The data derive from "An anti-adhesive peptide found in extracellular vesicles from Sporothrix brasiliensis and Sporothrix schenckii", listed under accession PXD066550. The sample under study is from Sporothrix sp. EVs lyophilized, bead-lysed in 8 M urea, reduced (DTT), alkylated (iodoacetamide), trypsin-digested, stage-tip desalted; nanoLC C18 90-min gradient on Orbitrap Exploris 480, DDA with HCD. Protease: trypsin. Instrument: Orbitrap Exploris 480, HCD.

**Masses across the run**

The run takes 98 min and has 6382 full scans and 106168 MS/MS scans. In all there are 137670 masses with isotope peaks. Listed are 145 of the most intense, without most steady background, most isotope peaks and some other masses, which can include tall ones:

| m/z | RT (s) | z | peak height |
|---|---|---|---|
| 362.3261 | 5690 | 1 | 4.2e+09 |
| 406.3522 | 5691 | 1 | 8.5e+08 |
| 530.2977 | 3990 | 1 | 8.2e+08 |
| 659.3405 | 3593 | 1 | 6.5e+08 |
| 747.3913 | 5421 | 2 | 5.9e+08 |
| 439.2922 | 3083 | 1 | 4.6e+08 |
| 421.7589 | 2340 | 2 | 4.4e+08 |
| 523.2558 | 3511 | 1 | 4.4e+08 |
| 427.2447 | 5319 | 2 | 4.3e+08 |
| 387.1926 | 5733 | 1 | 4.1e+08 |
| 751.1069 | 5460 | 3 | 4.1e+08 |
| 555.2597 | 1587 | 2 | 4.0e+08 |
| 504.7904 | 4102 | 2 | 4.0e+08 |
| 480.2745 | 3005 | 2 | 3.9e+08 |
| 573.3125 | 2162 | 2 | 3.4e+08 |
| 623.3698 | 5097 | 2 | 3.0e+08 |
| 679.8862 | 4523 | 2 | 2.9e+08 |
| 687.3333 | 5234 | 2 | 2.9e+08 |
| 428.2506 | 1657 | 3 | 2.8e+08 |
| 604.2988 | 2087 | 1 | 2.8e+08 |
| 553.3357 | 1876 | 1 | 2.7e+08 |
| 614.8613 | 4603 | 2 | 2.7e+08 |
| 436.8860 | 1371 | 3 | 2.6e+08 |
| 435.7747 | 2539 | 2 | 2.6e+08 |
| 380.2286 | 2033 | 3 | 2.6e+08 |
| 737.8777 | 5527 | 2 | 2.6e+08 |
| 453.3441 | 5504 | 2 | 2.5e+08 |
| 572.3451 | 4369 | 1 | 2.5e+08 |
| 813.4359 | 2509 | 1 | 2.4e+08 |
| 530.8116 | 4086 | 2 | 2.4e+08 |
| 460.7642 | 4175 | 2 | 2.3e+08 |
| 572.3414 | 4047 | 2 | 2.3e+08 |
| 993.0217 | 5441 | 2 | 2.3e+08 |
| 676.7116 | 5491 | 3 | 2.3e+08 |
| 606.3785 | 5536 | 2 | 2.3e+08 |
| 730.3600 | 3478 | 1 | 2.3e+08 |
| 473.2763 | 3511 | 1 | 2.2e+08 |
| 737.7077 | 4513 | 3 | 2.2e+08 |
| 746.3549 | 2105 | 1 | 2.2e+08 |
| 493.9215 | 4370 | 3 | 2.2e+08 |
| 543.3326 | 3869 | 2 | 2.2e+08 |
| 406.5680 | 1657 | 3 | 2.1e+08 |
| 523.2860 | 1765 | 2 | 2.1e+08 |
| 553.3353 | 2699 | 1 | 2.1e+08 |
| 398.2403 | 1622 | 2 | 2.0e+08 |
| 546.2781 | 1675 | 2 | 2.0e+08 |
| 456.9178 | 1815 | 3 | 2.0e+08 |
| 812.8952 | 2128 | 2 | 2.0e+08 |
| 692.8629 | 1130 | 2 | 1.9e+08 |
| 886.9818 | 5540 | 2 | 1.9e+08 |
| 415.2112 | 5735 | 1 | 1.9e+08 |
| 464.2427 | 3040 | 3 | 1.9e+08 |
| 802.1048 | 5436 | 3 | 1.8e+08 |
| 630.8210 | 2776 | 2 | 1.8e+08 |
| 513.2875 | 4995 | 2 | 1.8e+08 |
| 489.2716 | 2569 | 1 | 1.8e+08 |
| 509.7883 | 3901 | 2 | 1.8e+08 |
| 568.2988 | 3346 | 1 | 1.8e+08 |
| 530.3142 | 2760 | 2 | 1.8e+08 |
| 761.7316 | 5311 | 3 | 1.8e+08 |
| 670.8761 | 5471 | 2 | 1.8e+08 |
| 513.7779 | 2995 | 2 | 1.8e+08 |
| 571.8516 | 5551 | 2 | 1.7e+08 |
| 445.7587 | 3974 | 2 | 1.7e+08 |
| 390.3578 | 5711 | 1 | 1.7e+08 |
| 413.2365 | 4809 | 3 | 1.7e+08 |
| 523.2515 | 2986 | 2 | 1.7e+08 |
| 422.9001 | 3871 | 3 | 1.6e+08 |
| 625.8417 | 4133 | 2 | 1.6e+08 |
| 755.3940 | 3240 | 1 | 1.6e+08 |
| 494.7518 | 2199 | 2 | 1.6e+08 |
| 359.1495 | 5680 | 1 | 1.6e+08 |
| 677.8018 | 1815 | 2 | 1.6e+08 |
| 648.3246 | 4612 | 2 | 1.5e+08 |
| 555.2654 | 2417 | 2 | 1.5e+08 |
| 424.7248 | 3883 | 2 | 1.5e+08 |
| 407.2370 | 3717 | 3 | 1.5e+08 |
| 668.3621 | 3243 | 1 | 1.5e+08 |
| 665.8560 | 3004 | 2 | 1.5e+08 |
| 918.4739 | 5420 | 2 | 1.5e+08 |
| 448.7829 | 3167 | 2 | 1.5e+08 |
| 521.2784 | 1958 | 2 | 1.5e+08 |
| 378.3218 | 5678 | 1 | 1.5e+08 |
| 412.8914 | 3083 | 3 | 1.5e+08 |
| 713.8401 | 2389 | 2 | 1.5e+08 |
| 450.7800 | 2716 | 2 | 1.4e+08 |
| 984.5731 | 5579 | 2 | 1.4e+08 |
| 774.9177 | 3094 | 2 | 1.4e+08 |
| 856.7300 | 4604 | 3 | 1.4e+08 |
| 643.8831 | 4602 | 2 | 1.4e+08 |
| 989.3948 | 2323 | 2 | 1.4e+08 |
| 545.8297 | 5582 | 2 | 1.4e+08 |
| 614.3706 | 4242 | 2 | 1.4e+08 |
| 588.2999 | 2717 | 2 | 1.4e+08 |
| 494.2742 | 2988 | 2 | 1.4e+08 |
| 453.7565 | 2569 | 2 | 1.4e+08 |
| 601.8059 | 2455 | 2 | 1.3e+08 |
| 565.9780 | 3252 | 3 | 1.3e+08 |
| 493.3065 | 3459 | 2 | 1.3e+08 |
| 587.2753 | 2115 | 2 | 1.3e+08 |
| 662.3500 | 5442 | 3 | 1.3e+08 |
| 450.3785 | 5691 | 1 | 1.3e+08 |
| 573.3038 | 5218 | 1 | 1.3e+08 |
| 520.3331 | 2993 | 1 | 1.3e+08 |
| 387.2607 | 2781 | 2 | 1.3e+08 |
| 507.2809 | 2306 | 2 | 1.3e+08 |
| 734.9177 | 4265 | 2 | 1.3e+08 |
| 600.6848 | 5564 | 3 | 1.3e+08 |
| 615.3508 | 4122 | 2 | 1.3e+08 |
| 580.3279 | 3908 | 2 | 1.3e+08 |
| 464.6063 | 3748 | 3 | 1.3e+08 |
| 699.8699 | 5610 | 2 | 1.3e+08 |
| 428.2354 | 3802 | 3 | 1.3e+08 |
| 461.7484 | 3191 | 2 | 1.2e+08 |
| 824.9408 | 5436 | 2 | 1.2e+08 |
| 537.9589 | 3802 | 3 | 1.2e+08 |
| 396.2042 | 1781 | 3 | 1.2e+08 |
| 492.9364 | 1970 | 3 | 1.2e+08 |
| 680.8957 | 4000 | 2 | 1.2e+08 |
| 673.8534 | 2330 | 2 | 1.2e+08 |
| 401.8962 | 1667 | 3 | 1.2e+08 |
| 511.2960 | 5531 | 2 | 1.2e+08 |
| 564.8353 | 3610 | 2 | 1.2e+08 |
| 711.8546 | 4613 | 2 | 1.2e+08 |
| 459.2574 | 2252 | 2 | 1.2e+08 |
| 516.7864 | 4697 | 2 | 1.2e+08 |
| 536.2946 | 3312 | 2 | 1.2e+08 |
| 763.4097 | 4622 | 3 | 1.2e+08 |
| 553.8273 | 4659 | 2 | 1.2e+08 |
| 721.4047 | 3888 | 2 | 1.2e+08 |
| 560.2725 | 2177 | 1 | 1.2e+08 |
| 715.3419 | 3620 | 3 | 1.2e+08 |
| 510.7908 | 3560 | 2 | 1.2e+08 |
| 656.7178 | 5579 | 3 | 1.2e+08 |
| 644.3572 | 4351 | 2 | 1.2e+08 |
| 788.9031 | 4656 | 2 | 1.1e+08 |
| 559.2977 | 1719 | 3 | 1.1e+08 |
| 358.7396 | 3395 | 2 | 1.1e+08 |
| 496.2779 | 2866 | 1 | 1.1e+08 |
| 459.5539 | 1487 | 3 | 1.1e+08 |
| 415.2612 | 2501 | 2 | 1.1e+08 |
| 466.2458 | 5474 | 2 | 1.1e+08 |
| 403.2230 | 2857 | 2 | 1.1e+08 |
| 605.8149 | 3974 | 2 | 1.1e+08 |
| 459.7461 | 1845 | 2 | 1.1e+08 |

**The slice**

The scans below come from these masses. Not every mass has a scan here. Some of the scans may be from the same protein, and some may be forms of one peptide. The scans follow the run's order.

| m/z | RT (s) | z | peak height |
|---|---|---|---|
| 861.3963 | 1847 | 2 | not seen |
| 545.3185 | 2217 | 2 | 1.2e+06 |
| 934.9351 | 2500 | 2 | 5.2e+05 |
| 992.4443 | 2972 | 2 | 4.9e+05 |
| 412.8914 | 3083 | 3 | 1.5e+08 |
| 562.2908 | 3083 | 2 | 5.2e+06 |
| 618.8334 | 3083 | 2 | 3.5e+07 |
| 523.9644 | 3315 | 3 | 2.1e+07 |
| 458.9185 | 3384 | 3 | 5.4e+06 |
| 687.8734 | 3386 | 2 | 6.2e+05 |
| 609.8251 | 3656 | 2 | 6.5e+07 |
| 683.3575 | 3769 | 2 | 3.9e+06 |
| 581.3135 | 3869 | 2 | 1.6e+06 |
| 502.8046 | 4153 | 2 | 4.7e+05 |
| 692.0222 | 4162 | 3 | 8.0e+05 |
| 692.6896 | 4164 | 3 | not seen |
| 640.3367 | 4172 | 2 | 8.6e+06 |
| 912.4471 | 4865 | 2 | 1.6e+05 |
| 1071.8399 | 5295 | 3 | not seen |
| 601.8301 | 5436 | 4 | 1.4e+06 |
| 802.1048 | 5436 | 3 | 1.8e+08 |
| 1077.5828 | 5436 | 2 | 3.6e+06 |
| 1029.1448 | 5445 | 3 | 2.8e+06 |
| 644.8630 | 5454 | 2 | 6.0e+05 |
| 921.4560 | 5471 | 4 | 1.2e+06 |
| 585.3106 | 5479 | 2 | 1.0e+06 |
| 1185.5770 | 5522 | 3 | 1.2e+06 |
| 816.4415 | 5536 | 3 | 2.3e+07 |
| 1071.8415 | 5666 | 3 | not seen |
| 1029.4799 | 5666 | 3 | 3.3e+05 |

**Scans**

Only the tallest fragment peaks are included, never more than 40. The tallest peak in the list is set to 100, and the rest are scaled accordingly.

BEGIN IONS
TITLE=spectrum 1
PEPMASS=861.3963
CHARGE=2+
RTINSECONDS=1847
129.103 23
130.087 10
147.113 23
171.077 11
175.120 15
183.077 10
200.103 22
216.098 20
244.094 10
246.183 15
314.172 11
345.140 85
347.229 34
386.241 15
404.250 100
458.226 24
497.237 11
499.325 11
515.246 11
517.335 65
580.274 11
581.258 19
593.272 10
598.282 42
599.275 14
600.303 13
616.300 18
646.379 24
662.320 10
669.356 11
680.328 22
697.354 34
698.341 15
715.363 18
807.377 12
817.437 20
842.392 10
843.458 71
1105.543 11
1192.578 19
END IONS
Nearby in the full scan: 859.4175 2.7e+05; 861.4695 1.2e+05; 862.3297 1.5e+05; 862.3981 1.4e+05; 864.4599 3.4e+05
Matched peaks:
mz,ion
147.113,y1
593.272,y5
807.377,y7
1105.543,y10
1192.578,y11
200.103,b2
129.103,y1-H2O
130.087,y1-NH3
183.077,b2-NH3
Likeliest peptide: AQNSESGQLDVDTETK
ID confidence: 90%
Protein: 40S ribosomal protein S17.e.B (RPS17B, A0ABP0E5Y2, Sporothrix epigloea)

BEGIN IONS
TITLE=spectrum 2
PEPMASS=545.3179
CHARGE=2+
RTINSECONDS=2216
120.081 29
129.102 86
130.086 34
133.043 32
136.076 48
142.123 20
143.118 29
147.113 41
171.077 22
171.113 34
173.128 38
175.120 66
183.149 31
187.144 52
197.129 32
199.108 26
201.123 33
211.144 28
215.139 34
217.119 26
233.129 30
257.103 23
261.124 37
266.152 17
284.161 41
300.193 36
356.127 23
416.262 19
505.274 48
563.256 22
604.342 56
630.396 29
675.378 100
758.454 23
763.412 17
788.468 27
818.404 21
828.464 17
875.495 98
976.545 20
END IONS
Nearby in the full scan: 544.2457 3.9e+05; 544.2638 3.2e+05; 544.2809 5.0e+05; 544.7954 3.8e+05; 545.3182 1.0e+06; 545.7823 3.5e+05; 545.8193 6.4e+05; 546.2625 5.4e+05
Matched peaks:
mz,ion
175.120,y1
505.274,y4
604.342,y5
675.378,y6
788.468,y7
875.495,y8
976.545,y9
215.139,b2
197.129,b2-H2O
284.161,b3-H2O
187.144,a2
Likeliest peptide: LTSLAVTQTR
ID confidence: 99%
Protein: ER membrane protein complex subunit 1 (SEUCBS140593_010106, A0ABP0D3R6, Sporothrix eucalyptigena)

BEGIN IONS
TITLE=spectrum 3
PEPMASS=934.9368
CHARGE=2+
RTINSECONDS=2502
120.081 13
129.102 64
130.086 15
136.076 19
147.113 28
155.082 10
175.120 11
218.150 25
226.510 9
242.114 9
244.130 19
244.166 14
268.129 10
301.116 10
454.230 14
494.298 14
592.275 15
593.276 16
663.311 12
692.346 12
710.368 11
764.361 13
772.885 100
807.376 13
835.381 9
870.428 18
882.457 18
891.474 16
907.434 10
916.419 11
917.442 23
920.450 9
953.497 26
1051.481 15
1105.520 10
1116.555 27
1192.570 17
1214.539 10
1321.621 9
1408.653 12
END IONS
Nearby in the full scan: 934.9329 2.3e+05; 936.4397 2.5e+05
Relative to scan 1, the neutral mass is about 147.08 Da heavier. Recurring here: scan 1's y1, y5, y7, y10 and y11.
Matched peaks:
mz,ion
147.113,y1
593.276,y5
692.346,y6
807.376,y7
920.450,y8
1105.520,y10
1192.570,y11
1321.621,y12
1408.653,y13
129.102,y1-H2O
130.086,y1-NH3
120.081,imm(F)
Likeliest peptide: FAQNSESGQLDVDTETK
ID confidence: 90%
Protein: 40S ribosomal protein S17.e.B (RPS17B, A0ABP0E5Y2, Sporothrix epigloea)

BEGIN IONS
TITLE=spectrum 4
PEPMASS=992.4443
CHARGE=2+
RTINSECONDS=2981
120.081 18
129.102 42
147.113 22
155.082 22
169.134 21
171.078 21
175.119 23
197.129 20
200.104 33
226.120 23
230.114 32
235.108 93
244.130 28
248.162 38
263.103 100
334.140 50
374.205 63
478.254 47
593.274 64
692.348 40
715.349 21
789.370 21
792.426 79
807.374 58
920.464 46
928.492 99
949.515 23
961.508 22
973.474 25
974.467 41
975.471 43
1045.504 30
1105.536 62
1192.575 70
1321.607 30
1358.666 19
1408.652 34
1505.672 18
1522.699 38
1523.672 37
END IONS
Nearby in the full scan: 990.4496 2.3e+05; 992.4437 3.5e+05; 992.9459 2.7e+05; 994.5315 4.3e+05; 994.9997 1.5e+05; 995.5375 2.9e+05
Relative to scan 3, the neutral mass is about 115.02 Da heavier. Shared peaks include that scan's y5, y6, y7, y8, y10, y11, y12 and y13.
Matched peaks:
mz,ion
147.113,y1
248.162,y2
478.254,y4
593.274,y5
692.348,y6
807.374,y7
920.464,y8
1105.536,y10
1192.575,y11
1321.607,y12
1408.652,y13
1522.699,y14
263.103,b2
334.140,b3
129.102,y1-H2O
789.370,y7-H2O
1505.672,y14-NH3
235.108,a2
200.104,AQ internal
120.081,imm(F)
Likeliest peptide: DFAQNSESGQLDVDTETK
ID confidence: 99%
Protein: 40S ribosomal protein S17.e.B (RPS17B, A0ABP0E5Y2, Sporothrix epigloea)

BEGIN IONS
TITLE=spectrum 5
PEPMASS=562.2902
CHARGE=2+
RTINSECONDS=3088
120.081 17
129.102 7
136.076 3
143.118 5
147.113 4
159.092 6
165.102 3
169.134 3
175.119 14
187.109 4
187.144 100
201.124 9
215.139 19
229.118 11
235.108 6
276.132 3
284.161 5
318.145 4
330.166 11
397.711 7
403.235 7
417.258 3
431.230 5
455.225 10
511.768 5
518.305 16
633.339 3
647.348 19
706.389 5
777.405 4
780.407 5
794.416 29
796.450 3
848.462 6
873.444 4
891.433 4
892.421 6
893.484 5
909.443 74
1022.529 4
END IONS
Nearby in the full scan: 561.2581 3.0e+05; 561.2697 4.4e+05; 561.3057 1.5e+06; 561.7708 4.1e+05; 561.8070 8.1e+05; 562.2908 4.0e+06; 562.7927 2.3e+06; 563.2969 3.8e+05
Matched peaks:
mz,ion
175.119,y1
417.258,y3
518.305,y4
647.348,y5
794.416,y6
397.711,y6^2
909.443,y7
455.225,y7^2
1022.529,y8
511.768,y8^2
215.139,b2
330.166,b3
891.433,y7-H2O
892.421,y7-NH3
187.144,a2
201.124,LD-CO internal
229.118,LD internal
120.081,imm(F)
Likeliest peptide: TLDFETNKR
ID confidence: 99%
Protein: 40S ribosomal protein S17.e.B (RPS17B, A0ABP0E5Y2, Sporothrix epigloea)

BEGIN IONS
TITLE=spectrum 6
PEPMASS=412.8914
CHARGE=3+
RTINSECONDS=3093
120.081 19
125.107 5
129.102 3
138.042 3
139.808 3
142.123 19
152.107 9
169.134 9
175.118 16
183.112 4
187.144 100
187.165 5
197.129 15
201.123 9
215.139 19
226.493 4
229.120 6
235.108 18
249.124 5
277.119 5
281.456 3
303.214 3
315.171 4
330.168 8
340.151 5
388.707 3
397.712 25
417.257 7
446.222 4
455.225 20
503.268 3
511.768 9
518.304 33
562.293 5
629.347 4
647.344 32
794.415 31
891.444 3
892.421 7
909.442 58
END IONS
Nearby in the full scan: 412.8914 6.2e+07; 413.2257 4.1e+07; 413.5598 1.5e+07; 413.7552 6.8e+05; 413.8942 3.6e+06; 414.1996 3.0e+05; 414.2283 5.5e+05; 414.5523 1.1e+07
Compared with scan 5, the neutral mass is about 113.09 Da heavier. The two peak together, so the shorter may have broken off the longer in the ion source. Shared peaks include that scan's y3, y4, y5, y6, y6^2, y7, y7^2 and y8^2.
Matched peaks:
mz,ion
175.118,y1
303.214,y2
417.257,y3
518.304,y4
647.344,y5
794.415,y6
397.712,y6^2
909.442,y7
455.225,y7^2
511.768,y8^2
562.293,y9^2
215.139,b2
315.171,y5-H2O^2
388.707,y6-H2O^2
892.421,y7-NH3
446.222,y7-H2O^2
197.129,b2-H2O
187.144,a2
201.123,LD-CO internal
229.120,LD internal
249.124,FE-CO internal
277.119,FE internal
330.168,TLD internal
120.081,imm(F)
Likeliest peptide: LTLDFETNKR
ID confidence: 99%
Protein: 40S ribosomal protein S17.e.B (RPS17B, A0ABP0E5Y2, Sporothrix epigloea)

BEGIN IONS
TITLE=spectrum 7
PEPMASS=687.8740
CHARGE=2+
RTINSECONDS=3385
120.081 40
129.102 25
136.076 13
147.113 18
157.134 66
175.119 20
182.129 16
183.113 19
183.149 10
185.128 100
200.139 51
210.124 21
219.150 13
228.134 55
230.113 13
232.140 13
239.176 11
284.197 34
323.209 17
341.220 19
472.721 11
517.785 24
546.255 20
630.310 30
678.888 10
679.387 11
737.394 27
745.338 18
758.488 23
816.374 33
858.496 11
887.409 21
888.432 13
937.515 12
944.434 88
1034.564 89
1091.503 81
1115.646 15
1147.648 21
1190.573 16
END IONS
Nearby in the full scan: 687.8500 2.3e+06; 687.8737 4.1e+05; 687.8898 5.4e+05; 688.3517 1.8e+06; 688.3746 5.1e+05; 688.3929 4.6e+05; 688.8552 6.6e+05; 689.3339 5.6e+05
Matched peaks:
mz,ion
175.119,y1
758.488,y7
1115.646,y10
Likeliest peptide: VC[+57.0215]DEIAIIASKR
ID confidence: 90%
Protein: 40S ribosomal protein S17.e.B (RPS17B, A0ABP0E5Y2, Sporothrix epigloea)

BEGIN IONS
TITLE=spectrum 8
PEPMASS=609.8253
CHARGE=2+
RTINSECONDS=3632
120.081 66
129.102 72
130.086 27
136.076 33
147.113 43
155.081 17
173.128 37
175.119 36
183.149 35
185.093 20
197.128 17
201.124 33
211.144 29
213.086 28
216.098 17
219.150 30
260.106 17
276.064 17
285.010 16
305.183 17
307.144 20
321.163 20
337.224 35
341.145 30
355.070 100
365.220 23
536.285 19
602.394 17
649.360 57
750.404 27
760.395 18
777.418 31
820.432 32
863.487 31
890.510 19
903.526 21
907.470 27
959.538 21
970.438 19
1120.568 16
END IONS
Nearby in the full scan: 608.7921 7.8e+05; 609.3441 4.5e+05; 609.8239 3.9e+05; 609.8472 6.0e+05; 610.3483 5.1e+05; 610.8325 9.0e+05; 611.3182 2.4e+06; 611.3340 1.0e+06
Matched peaks:
mz,ion
147.113,y1
305.183,y3
602.394,y6
959.538,y9
260.106,b2
129.102,y1-H2O
130.086,y1-NH3
Likeliest peptide: VC[+57.0215]DEIAIIASK
ID confidence: 90%
Protein: 40S ribosomal protein S17.e.B (RPS17B, A0ABP0E5Y2, Sporothrix epigloea)

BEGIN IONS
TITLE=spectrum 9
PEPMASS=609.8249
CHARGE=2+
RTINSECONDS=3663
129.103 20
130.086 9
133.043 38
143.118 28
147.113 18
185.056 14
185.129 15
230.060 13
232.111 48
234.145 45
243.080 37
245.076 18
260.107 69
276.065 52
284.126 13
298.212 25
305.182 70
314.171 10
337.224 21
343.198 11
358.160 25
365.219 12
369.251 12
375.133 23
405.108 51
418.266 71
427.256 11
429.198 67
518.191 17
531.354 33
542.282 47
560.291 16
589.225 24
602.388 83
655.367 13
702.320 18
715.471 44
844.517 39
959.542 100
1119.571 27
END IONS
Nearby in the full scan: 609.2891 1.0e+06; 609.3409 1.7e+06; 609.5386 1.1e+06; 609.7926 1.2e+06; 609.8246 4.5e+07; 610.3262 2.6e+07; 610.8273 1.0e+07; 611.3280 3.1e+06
Same precursor as scan 8. Recurring here: scan 8's b2, y1, y3, y6 and y9.
Matched peaks:
mz,ion
147.113,y1
234.145,y2
305.182,y3
418.266,y4
531.354,y5
602.388,y6
715.471,y7
844.517,y8
959.542,y9
1119.571,y10
560.291,y10^2
260.107,b2
375.133,b3
129.103,y1-H2O
130.086,y1-NH3
232.111,a2
185.129,IA internal
245.076,DE internal
276.065,C[+57.0215]D internal
298.212,IAI internal
314.171,EIA internal
358.160,DEI internal
369.251,AIIA internal
405.108,C[+57.0215]DE internal
427.256,EIAI internal
429.198,DEIA internal
518.191,C[+57.0215]DEI internal
133.043,imm(C(cam))
Likeliest peptide: VC[+57.0215]DEIAIIASK
ID confidence: 99%
Protein: 40S ribosomal protein S17.e.B (RPS17B, A0ABP0E5Y2, Sporothrix epigloea)

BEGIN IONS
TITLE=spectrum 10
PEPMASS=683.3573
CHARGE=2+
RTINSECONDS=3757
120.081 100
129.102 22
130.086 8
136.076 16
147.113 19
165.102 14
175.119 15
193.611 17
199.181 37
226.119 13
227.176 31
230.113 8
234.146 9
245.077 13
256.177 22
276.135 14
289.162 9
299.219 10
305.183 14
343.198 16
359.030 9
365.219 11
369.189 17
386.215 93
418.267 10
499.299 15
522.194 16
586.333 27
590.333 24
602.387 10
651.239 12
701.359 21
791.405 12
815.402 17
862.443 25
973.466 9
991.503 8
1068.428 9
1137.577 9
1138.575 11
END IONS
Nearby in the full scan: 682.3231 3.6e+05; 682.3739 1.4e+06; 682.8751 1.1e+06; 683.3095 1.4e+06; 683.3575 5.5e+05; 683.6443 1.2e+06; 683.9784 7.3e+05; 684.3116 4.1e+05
Compared with scan 8, the neutral mass is about 147.06 Da heavier. Recurring here: that scan's y1, y3 and y6.
Matched peaks:
mz,ion
147.113,y1
234.146,y2
305.183,y3
418.267,y4
602.387,y6
256.177,b2
522.194,b4
651.239,b5
129.102,y1-H2O
130.086,y1-NH3
Likeliest peptide: RVC[+47.9847]DEIAIIASK
ID confidence: 85%
Protein: 40S ribosomal protein S17.e.B (RPS17B, A0ABP0E5Y2, Sporothrix epigloea)

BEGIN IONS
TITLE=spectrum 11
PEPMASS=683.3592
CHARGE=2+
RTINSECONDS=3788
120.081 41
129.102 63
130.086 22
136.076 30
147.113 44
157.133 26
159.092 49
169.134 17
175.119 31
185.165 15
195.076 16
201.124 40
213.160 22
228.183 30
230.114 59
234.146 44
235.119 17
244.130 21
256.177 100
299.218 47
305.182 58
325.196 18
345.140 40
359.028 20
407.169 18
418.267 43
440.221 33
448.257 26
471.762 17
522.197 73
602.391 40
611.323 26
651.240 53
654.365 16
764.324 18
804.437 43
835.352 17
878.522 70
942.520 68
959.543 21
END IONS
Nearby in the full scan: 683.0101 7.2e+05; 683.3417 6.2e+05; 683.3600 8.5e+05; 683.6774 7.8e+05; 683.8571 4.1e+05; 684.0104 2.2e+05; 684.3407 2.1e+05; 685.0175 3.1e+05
Same precursor as scan 10. Recurring here: that scan's b2, b4, b5, y1, y2, y3, y4 and y6.
Matched peaks:
mz,ion
147.113,y1
234.146,y2
305.182,y3
418.267,y4
602.391,y6
959.543,y9
256.177,b2
407.169,b3
522.197,b4
651.240,b5
764.324,b6
835.352,b7
129.102,y1-H2O
130.086,y1-NH3
942.520,y9-NH3
471.762,y9-NH3^2
228.183,a2
Likeliest peptide: RVC[+47.9847]DEIAIIASK
ID confidence: 90%
Protein: 40S ribosomal protein S17.e.B (RPS17B, A0ABP0E5Y2, Sporothrix epigloea)

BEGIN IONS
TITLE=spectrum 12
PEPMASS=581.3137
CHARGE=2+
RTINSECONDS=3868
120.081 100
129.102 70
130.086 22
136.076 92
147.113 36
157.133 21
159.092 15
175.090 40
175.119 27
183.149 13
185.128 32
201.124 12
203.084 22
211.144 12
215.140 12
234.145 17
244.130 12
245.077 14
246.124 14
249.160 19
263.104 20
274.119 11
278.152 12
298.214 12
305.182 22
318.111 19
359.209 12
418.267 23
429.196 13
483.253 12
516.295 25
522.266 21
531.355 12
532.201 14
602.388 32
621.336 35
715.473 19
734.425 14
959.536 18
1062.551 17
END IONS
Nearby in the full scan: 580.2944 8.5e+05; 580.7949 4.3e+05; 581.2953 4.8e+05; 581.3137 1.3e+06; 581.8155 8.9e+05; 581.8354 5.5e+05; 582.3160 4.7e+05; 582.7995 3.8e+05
Compared with scan 9, the neutral mass is about 57.02 Da lighter. Recurring here: that scan's y1, y2, y3, y4, y5, y6, y7 and y9. Moved by the same mass: scan 9's b2 to 203.084, b3 to 318.111, y10 to 1062.551.
Matched peaks:
mz,ion
147.113,y1
234.145,y2
305.182,y3
418.267,y4
531.355,y5
602.388,y6
715.473,y7
959.536,y9
1062.551,y10
203.084,b2
318.111,b3
129.102,y1-H2O
130.086,y1-NH3
175.090,a2
298.214,IAI internal
429.196,DEIA internal
Likeliest peptide: VCDEIAIIASK
ID confidence: 99%
Protein: 40S ribosomal protein S17.e.B (RPS17B, A0ABP0E5Y2, Sporothrix epigloea)

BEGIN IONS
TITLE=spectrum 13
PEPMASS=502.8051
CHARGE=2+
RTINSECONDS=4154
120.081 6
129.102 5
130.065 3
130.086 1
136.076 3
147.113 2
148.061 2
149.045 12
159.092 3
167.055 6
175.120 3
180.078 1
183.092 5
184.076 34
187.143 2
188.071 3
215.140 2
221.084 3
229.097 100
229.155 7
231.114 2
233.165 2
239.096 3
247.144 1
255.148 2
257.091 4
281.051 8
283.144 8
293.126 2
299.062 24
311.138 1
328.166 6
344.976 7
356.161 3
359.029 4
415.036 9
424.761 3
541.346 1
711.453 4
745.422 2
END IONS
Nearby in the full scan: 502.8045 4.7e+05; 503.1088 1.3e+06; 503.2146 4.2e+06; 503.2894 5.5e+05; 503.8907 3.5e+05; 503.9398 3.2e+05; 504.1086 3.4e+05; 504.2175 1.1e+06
Matched peaks:
mz,ion
175.120,y1
541.346,y5
711.453,y7
424.761,y8^2
255.148,y2-NH3
129.102,a1
Likeliest peptide: [+43.0058]-LHGIVGLPR
ID confidence: 40%
Protein: a variant or close relative of ER membrane protein complex subunit 1 (SEUCBS140593_010106, A0ABP0D3R6, Sporothrix eucalyptigena), if the peptide is right

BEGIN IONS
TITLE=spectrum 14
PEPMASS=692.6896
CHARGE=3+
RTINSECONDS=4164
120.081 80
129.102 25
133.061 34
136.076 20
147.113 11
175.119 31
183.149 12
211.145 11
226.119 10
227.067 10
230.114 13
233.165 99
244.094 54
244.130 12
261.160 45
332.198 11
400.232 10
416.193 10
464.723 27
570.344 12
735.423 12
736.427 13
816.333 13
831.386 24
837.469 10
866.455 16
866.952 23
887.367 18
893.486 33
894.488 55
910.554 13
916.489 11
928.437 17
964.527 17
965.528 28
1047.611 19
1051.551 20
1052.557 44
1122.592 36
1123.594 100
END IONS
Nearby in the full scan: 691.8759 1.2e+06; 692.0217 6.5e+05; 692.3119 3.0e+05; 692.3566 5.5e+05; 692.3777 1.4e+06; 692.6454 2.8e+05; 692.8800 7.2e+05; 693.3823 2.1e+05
Matched peaks:
mz,ion
175.119,y1
400.232,y3
570.344,y5
910.554,y8
1047.611,y9
866.455,y15^2
244.094,b2
227.067,b2-NH3
120.081,imm(F)
866.952,y15^2 isotope
Likeliest peptide: DQVGDIDFHHQLVGLPQR via the M+2 peak
ID confidence: 90%
Protein: ER membrane protein complex subunit 1 (SEUCBS140593_010106, A0ABP0D3R6, Sporothrix eucalyptigena) (or a close relative)

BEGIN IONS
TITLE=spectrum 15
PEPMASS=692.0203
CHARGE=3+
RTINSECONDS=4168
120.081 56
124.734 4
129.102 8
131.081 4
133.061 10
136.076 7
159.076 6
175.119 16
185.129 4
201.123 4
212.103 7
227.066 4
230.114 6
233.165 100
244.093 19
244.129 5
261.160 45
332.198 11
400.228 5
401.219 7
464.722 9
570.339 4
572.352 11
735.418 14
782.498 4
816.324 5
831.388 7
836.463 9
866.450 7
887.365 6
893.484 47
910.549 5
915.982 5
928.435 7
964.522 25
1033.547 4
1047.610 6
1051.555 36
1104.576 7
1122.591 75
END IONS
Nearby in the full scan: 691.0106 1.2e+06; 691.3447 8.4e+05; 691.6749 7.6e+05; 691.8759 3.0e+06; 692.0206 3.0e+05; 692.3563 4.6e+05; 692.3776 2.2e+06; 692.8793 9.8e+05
Matched peaks:
mz,ion
175.119,y1
400.228,y3
570.339,y5
782.498,y7
910.549,y8
1047.610,y9
866.450,y15^2
915.982,y16^2
244.093,b2
227.066,b2-NH3
120.081,imm(F)
Likeliest peptide: DQVGDIDFHHQLVGLPQR
ID confidence: 90%
Protein: ER membrane protein complex subunit 1 (SEUCBS140593_010106, A0ABP0D3R6, Sporothrix eucalyptigena) (or a close relative)

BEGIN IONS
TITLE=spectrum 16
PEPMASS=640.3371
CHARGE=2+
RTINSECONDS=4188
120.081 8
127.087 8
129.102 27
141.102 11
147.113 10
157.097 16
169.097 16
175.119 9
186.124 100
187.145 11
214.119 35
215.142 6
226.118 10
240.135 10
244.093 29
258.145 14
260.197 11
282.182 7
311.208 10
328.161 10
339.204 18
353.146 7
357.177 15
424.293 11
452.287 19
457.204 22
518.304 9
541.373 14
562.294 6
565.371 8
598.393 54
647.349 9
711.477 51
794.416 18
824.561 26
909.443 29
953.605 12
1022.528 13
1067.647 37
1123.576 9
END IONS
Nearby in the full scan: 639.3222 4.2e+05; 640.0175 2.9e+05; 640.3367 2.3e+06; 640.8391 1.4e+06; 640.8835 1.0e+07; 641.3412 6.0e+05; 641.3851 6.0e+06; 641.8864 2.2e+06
Compared with scan 6, the neutral mass is about 43.01 Da heavier. Shared peaks include scan 6's y1, y4, y5, y6, y7 and y9^2. Shifted by that mass: that scan's b2 to 258.145.
Matched peaks:
mz,ion
175.119,y1
518.304,y4
647.349,y5
794.416,y6
909.443,y7
1022.528,y8
1123.576,y9
562.294,y9^2
157.097,b1
258.145,b2
240.135,b2-H2O
129.102,a1
120.081,imm(F)
Likeliest peptide: [+43.0058]-LTLDFETNKR
ID confidence: 85%
Protein: 40S ribosomal protein S17.e.B (RPS17B, A0ABP0E5Y2, Sporothrix epigloea)

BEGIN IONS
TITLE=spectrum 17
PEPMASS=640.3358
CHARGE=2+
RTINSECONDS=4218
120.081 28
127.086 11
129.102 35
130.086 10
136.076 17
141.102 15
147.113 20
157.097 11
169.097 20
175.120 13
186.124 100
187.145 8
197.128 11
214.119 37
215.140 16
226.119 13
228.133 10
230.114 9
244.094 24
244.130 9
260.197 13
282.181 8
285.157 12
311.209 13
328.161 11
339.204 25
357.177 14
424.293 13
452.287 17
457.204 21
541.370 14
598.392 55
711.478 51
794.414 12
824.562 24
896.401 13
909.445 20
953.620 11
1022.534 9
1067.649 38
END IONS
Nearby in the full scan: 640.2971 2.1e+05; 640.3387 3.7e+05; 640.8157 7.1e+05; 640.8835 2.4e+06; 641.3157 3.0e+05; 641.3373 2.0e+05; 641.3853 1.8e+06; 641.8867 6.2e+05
Same precursor as scan 16. The peaks in common include scan 16's b1, y1, y6, y7 and y8.
Matched peaks:
mz,ion
175.120,y1
794.414,y6
909.445,y7
1022.534,y8
157.097,b1
129.102,a1
120.081,imm(F)
Likeliest peptide: [+43.0058]-LTLDFETNKR
ID confidence: 65%
Protein: 40S ribosomal protein S17.e.B (RPS17B, A0ABP0E5Y2, Sporothrix epigloea), if the peptide is right

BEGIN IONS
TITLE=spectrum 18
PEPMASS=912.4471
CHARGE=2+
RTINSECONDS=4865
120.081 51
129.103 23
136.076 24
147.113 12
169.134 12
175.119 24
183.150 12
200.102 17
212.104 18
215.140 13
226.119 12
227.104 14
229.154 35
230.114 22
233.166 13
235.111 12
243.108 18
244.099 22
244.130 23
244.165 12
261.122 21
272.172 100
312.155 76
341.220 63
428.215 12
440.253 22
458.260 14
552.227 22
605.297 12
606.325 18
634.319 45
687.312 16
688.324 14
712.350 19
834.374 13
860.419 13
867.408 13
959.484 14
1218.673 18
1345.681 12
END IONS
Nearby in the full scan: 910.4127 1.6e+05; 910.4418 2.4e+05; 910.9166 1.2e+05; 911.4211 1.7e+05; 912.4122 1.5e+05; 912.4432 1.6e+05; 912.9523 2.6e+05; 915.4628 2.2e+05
Matched peaks:
mz,ion
261.122,y2
244.130,b2
634.319,b5
860.419,b7
959.484,b8
1345.681,b12
243.108,y2-H2O
226.119,b2-H2O
227.104,b2-NH3
606.325,a5
120.081,imm(F)
136.076,imm(Y)
Likeliest peptide: KDQYVPEVSALDFAQN
ID confidence: 90%
Protein: 40S ribosomal protein S17.e.B (RPS17B, A0ABP0E5Y2, Sporothrix epigloea)

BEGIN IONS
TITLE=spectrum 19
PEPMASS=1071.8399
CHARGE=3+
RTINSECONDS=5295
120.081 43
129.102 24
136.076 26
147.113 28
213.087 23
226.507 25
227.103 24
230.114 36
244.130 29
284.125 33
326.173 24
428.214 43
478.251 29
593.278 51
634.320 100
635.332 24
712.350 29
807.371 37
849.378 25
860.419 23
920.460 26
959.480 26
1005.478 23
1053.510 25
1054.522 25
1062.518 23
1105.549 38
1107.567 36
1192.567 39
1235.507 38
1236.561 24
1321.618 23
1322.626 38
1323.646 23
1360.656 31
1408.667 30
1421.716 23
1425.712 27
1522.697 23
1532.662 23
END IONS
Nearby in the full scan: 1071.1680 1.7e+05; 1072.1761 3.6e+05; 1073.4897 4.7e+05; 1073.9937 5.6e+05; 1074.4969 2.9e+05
Relative to scan 4, the neutral mass is about 1229.62 Da heavier. Recurring here: scan 4's y5, y7, y8, y10, y11, y12, y13 and y14.
Matched peaks:
mz,ion
147.113,y1
478.251,y4
593.278,y5
807.371,y7
920.460,y8
1105.549,y10
1192.567,y11
1321.618,y12
1408.667,y13
1522.697,y14
244.130,b2
634.320,b5
860.419,b7
959.480,b8
129.102,y1-H2O
227.103,b2-NH3
326.173,VPE internal
120.081,imm(F)
136.076,imm(Y)
Likeliest peptide: KDQYVPEVSALDFAQNSESGQLDVDTETK
ID confidence: 99%
Protein: 40S ribosomal protein S17.e.B (RPS17B, A0ABP0E5Y2, Sporothrix epigloea)

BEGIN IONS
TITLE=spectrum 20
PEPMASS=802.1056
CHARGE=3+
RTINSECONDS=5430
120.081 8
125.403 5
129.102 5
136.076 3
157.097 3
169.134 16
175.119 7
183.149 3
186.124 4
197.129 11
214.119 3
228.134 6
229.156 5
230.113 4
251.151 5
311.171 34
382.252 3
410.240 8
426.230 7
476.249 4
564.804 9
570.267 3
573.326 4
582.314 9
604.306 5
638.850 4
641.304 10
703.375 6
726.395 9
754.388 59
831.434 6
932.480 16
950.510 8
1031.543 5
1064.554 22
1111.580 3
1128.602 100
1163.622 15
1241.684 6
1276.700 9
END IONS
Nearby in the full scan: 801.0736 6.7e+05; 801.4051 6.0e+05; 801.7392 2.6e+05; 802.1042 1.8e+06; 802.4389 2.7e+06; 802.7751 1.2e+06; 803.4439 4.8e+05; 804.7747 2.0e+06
Matched peaks:
mz,ion
175.119,y1
1241.684,y11
251.151,b2
570.267,b5
641.304,b6
754.388,b7
950.510,b9
1064.554,b10
1163.622,b11
582.314,b11^2
726.395,a7
311.171,PVN internal
410.240,PVNV internal
120.081,imm(F)
Likeliest peptide: HLGFDAIPVNVVPVTQVQSVER
ID confidence: 90%
Protein: 40S ribosomal protein S17.e.B (RPS17B, A0ABP0E5Y2, Sporothrix epigloea)

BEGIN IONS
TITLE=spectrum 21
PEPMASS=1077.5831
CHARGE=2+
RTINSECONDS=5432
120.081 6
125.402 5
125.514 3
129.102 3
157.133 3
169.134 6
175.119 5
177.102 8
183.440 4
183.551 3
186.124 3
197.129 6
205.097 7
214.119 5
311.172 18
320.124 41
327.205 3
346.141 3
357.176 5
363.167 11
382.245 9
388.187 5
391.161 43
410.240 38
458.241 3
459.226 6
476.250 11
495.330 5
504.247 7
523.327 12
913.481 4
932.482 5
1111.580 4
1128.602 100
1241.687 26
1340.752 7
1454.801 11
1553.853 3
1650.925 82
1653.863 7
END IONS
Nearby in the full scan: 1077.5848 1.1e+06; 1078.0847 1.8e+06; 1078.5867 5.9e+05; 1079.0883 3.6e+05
Relative to scan 20, this peptide measures about 250.14 Da lighter. The two peak together, so the shorter may have broken off the longer in the ion source. Recurring here: scan 20's y1 and y11. Moved by the same mass: that scan's b5 to 320.124 (b3 here), b6 to 391.161 (b4 here), b7 to 504.247 (b5 here), b11 to 913.481 (b9 here).
Matched peaks:
mz,ion
175.119,y1
1241.687,y11
1340.752,y12
1454.801,y13
1553.853,y14
1650.925,y15
205.097,b2
320.124,b3
391.161,b4
504.247,b5
913.481,b9
177.102,a2
363.167,a4
476.250,a5
169.134,PV-CO internal
186.124,VN-CO internal
197.129,PV internal
214.119,VN internal
311.172,PVN internal
410.240,PVNV internal
120.081,imm(F)
Likeliest peptide: GFDAIPVNVVPVTQVQSVER
ID confidence: 90%
Protein: 40S ribosomal protein S17.e.B (RPS17B, A0ABP0E5Y2, Sporothrix epigloea)

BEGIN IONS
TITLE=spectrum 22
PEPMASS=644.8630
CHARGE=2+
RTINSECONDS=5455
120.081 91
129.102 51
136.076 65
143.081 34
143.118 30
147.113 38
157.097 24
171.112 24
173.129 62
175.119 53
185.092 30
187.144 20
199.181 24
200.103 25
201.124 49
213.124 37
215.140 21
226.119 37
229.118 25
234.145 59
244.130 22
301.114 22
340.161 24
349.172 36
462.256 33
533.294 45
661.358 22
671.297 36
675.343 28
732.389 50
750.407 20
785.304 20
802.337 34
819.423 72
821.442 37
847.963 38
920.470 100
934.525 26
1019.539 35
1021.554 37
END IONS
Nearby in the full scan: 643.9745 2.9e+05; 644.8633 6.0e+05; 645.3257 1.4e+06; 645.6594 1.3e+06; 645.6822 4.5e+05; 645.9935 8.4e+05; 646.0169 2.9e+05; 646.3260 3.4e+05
Matched peaks:
mz,ion
147.113,y1
750.407,y6
821.442,y7
934.525,y8
1021.554,y9
171.112,b2
129.102,y1-H2O
244.130,y2-H2O
732.389,y6-H2O
143.118,a2
120.081,imm(F)
Likeliest peptide: VAPSLAFDLLDK
ID confidence: 98%
Protein: ER membrane protein complex subunit 1 (SEUCBS140593_010106, A0ABP0D3R6, Sporothrix eucalyptigena)

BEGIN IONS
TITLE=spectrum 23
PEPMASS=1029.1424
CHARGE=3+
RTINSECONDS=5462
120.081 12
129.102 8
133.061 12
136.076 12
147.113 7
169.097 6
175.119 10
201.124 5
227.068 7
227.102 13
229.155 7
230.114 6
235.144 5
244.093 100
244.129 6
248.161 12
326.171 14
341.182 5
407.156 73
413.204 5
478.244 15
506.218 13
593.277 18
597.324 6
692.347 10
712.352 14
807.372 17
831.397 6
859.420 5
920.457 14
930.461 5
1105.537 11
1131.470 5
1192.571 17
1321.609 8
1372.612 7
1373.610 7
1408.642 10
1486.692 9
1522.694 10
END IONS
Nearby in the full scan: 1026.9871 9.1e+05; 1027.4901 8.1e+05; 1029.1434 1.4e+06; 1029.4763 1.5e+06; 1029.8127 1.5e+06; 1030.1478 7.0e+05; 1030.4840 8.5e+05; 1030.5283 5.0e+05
Relative to scan 19, the neutral mass is about 128.09 Da lighter. The peaks in common include scan 19's y5, y7, y8, y10, y11, y12, y13 and y14. Shifted by that mass: scan 19's b8 to 831.397 (b7 here).
Matched peaks:
mz,ion
147.113,y1
248.161,y2
593.277,y5
692.347,y6
807.372,y7
920.457,y8
1105.537,y10
1192.571,y11
1321.609,y12
1408.642,y13
1522.694,y14
244.093,b2
407.156,b3
831.397,b7
129.102,y1-H2O
227.068,b2-NH3
227.102,PE internal
326.171,VPE internal
413.204,PEVS internal
597.324,PEVSAL internal
120.081,imm(F)
136.076,imm(Y)
Likeliest peptide: DQYVPEVSALDFAQNSESGQLDVDTETK
ID confidence: 99%
Protein: 40S ribosomal protein S17.e.B (RPS17B, A0ABP0E5Y2, Sporothrix epigloea)

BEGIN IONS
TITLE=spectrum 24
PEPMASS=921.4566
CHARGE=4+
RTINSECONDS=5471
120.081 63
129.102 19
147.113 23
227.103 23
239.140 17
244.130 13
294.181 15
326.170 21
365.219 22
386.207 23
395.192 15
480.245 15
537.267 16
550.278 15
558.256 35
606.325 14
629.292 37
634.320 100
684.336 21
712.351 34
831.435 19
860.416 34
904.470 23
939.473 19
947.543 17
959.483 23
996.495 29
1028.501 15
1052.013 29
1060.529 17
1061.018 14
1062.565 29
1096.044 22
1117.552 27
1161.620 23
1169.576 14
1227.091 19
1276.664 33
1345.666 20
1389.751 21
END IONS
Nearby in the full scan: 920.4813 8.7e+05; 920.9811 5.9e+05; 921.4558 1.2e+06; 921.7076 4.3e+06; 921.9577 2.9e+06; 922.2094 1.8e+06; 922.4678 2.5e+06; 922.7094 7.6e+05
Compared with scan 19, this peptide measures about 469.30 Da heavier. Recurring here: scan 19's b2, b5, b7, b8 and y1. Shifted by that mass: scan 19's y4 to 947.543 (y8 here), y5 to 1062.565 (y9 here), y7 to 1276.664 (y11 here), y8 to 1389.751 (y12 here).
Matched peaks:
mz,ion
147.113,y1
947.543,y8
1062.565,y9
1276.664,y11
1389.751,y12
831.435,y15^2
939.473,y17^2
996.495,y18^2
1060.529,y19^2
1096.044,y20^2
1169.576,y21^2
1227.091,y22^2
244.130,b2
634.320,b5
860.416,b7
959.483,b8
480.245,b8^2
1117.552,b10
1345.666,b12
129.102,y1-H2O
1052.013,y19-NH3^2
227.103,b2-NH3
1028.501,b9-H2O
550.278,b10-H2O^2
606.325,a5
326.170,VPE internal
386.207,SGQL internal
120.081,imm(F)
Likeliest peptide: KDQYVPEVSALDFAQNSESGQLDVDTETKDLLK
ID confidence: 99%
Protein: 40S ribosomal protein S17.e.B (RPS17B, A0ABP0E5Y2, Sporothrix epigloea)

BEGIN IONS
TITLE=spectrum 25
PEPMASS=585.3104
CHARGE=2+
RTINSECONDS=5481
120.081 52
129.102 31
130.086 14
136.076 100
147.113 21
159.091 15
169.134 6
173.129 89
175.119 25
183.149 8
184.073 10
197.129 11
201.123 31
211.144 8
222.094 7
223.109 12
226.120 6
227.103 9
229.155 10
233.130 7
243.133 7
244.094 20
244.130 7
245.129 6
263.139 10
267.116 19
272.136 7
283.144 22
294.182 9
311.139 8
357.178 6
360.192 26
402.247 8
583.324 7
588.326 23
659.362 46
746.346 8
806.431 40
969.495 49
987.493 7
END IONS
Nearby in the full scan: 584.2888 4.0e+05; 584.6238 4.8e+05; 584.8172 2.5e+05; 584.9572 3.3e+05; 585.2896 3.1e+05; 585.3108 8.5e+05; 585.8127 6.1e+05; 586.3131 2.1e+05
Matched peaks:
mz,ion
175.119,y1
402.247,y3
588.326,y4
659.362,y5
806.431,y6
969.495,y7
201.123,b2
272.136,y2-NH3
173.129,a2
283.144,YF-CO internal
311.139,YF internal
120.081,imm(F)
136.076,imm(Y)
159.091,imm(W)
Likeliest peptide: SIYFAWLNR
ID confidence: 99%
Protein: Accessory factor associated with RNA polymerase II (CDC73, A0ABP0AYB5, Sporothrix eucalyptigena)

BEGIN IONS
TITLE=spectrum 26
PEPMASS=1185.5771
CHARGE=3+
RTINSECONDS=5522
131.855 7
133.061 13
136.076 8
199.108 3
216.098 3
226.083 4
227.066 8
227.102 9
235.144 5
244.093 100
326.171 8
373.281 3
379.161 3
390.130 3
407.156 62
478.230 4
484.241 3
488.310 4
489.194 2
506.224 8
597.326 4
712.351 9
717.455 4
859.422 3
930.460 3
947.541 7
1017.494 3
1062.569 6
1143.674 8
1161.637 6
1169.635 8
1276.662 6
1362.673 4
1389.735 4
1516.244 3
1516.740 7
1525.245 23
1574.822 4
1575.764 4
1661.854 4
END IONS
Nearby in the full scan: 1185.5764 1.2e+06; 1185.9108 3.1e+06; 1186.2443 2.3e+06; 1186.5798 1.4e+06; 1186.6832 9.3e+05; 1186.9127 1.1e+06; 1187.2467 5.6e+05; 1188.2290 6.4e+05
Relative to scan 24, this peptide measures about 128.09 Da lighter. Recurring here: that scan's y8, y9, y11 and y12. Moved by the same mass: scan 24's b5 to 506.224 (b4 here).
Matched peaks:
mz,ion
373.281,y3
488.310,y4
717.455,y6
947.541,y8
1062.569,y9
1161.637,y10
1276.662,y11
1389.735,y12
1574.822,y14
1661.854,y15
1362.673,y25^2
1525.245,y28^2
244.093,b2
407.156,b3
506.224,b4
930.460,y17-H2O^2
1516.244,y28-H2O^2
1516.740,y28-NH3^2
226.083,b2-H2O
227.066,b2-NH3
390.130,b3-NH3
489.194,b4-NH3
216.098,a2
379.161,a3
478.230,a4
199.108,PE-CO internal
227.102,PE internal
326.171,VPE internal
484.241,PEVSA internal
597.326,PEVSAL internal
136.076,imm(Y)
Likeliest peptide: DQYVPEVSALDFAQNSESGQLDVDTETKDLLK
ID confidence: 90%
Protein: 40S ribosomal protein S17.e.B (RPS17B, A0ABP0E5Y2, Sporothrix epigloea)

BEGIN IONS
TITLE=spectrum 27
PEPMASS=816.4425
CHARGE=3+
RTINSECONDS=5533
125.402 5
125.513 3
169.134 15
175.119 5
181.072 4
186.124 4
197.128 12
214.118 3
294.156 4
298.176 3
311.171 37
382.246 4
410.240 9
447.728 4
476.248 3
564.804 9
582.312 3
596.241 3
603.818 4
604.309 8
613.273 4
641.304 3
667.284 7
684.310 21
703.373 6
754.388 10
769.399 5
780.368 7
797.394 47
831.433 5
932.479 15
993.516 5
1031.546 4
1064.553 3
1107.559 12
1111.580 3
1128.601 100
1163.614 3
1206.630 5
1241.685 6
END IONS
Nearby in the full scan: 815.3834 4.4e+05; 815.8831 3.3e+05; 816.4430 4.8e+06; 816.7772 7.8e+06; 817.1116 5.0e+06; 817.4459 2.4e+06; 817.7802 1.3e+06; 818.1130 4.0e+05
Matched peaks:
mz,ion
175.119,y1
1241.685,y11
181.072,b1
294.156,b2
613.273,b5
684.310,b6
797.394,b7
447.728,b8^2
993.516,b9
1107.559,b10
1206.630,b11
603.818,b11^2
769.399,a7
169.134,PV-CO internal
186.124,VN-CO internal
197.128,PV internal
214.118,VN internal
298.176,PVT internal
311.171,PVN internal
410.240,PVNV internal
Likeliest peptide: [+43.0058]-HLGFDAIPVNVVPVTQVQSVER
ID confidence: 40%
Protein: 40S ribosomal protein S17.e.B (RPS17B, A0ABP0E5Y2, Sporothrix epigloea), if the peptide is right

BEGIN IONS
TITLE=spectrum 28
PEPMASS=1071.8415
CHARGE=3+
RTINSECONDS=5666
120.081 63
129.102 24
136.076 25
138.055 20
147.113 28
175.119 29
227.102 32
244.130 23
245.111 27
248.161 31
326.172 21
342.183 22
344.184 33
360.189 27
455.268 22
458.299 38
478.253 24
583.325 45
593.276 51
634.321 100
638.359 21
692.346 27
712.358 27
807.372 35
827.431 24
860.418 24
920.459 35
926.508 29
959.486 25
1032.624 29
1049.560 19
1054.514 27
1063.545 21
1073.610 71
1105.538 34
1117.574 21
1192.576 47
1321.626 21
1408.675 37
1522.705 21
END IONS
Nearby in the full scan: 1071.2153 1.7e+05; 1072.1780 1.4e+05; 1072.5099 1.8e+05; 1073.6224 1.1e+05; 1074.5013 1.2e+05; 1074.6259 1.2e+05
Same precursor as scan 19, but 6 min later. The peaks in common include scan 19's y4, y5, y7, y8, y10, y11, y12 and y14.
Matched peaks:
mz,ion
147.113,y1
248.161,y2
478.253,y4
593.276,y5
692.346,y6
807.372,y7
920.459,y8
1105.538,y10
1192.576,y11
1321.626,y12
1522.705,y14
244.130,b2
634.321,b5
860.418,b7
959.486,b8
129.102,y1-H2O
227.102,b2-NH3
326.172,VPE internal
120.081,imm(F)
136.076,imm(Y)
Likeliest peptide: KDQYVPEVSALDFAQNSESGQLDVDTETK
ID confidence: 99%
Protein: 40S ribosomal protein S17.e.B (RPS17B, A0ABP0E5Y2, Sporothrix epigloea)

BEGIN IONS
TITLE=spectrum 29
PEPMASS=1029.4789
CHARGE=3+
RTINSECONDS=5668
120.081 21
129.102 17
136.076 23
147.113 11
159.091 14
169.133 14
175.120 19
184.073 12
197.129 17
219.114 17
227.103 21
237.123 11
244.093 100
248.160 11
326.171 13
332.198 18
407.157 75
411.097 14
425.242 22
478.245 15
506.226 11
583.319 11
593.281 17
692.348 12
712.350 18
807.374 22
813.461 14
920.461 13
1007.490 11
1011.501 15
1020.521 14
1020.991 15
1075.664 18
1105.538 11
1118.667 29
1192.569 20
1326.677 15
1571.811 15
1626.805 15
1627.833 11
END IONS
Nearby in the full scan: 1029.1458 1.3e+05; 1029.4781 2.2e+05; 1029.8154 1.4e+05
Matched peaks:
mz,ion
147.113,y1
248.160,y2
593.281,y5
692.348,y6
807.374,y7
920.461,y8
1105.538,y10
1192.569,y11
244.093,b2
407.157,b3
506.226,b4
129.102,y1-H2O
169.133,VP-CO internal
197.129,VP internal
219.114,FA internal
227.103,PE internal
326.171,VPE internal
425.242,VPEV internal
120.081,imm(F)
136.076,imm(Y)
Likeliest peptide: DQYVPEVSALDFAQNSESGQLDVDTETK via the M+1 peak
ID confidence: 90%
Protein: 40S ribosomal protein S17.e.B (RPS17B, A0ABP0E5Y2, Sporothrix epigloea)

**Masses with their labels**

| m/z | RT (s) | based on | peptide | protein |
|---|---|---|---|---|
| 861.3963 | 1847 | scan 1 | AQNSESGQLDVDTETK | RPS17B |
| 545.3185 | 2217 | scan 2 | LTSLAVTQTR | ER membrane protein complex subunit 1 (A0ABP0D3R6) |
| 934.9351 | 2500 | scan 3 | FAQNSESGQLDVDTETK | RPS17B |
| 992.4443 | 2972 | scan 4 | DFAQNSESGQLDVDTETK | RPS17B |
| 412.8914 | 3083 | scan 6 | LTLDFETNKR | RPS17B |
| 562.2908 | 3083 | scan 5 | TLDFETNKR | RPS17B |
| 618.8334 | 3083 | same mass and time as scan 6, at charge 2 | LTLDFETNKR | RPS17B |
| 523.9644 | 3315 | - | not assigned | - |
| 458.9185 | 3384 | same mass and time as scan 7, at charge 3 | VC[+57.0215]DEIAIIASKR | RPS17B |
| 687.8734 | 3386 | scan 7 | VC[+57.0215]DEIAIIASKR | RPS17B |
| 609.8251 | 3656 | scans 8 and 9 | VC[+57.0215]DEIAIIASK | RPS17B |
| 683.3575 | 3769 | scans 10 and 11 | RVC[+47.9847]DEIAIIASK | RPS17B |
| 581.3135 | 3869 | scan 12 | VCDEIAIIASK | RPS17B |
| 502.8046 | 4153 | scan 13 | [+43.0058]-LHGIVGLPR (only a guess) | a variant or close relative of ER membrane protein complex subunit 1 (A0ABP0D3R6), if the peptide is right |
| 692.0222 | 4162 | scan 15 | DQVGDIDFHHQLVGLPQR | ER membrane protein complex subunit 1 (A0ABP0D3R6) (or a close relative) |
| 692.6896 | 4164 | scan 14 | DQVGDIDFHHQLVGLPQR via the M+2 peak | ER membrane protein complex subunit 1 (A0ABP0D3R6) (or a close relative) |
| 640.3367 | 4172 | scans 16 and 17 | [+43.0058]-LTLDFETNKR | RPS17B |
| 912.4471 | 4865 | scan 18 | KDQYVPEVSALDFAQN | RPS17B |
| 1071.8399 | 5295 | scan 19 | KDQYVPEVSALDFAQNSESGQLDVDTETK | RPS17B |
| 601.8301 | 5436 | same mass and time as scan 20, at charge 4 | HLGFDAIPVNVVPVTQVQSVER | RPS17B |
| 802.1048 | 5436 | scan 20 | HLGFDAIPVNVVPVTQVQSVER | RPS17B |
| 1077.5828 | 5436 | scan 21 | GFDAIPVNVVPVTQVQSVER | RPS17B |
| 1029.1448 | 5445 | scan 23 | DQYVPEVSALDFAQNSESGQLDVDTETK | RPS17B |
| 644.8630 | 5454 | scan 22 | VAPSLAFDLLDK | ER membrane protein complex subunit 1 (A0ABP0D3R6) |
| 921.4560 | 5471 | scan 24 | KDQYVPEVSALDFAQNSESGQLDVDTETKDLLK | RPS17B |
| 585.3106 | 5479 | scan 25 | SIYFAWLNR | CDC73 |
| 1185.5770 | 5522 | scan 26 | DQYVPEVSALDFAQNSESGQLDVDTETKDLLK | RPS17B |
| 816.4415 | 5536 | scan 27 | [+43.0058]-HLGFDAIPVNVVPVTQVQSVER (only a guess) | RPS17B, if the peptide is right |
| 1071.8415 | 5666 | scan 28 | KDQYVPEVSALDFAQNSESGQLDVDTETK | RPS17B |
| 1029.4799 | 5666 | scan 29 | DQYVPEVSALDFAQNSESGQLDVDTETK via the M+1 peak | RPS17B |

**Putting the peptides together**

- Scans 1, 3, 4, 5, 6, 7, 8, 9, 10, 11, 12, 16, 18, 19, 20, 21, 23, 24, 26, 28 and 29: 15 peptides of 40S ribosomal protein S17.e.B (RPS17B, A0ABP0E5Y2, Sporothrix epigloea). These scans cover residues 24-45 and 81-135 of its 148 residues. Scans 17 and 27 may belong here too.
- Scans 2, 14, 15 and 22: 3 peptides of ER membrane protein complex subunit 1 (SEUCBS140593_010106, A0ABP0D3R6, Sporothrix eucalyptigena). These scans cover residues 26-43, 855-864 and 964-975 of its 1013 residues. 1 of the peptides could also come from a close relative. Scan 13 may belong here too.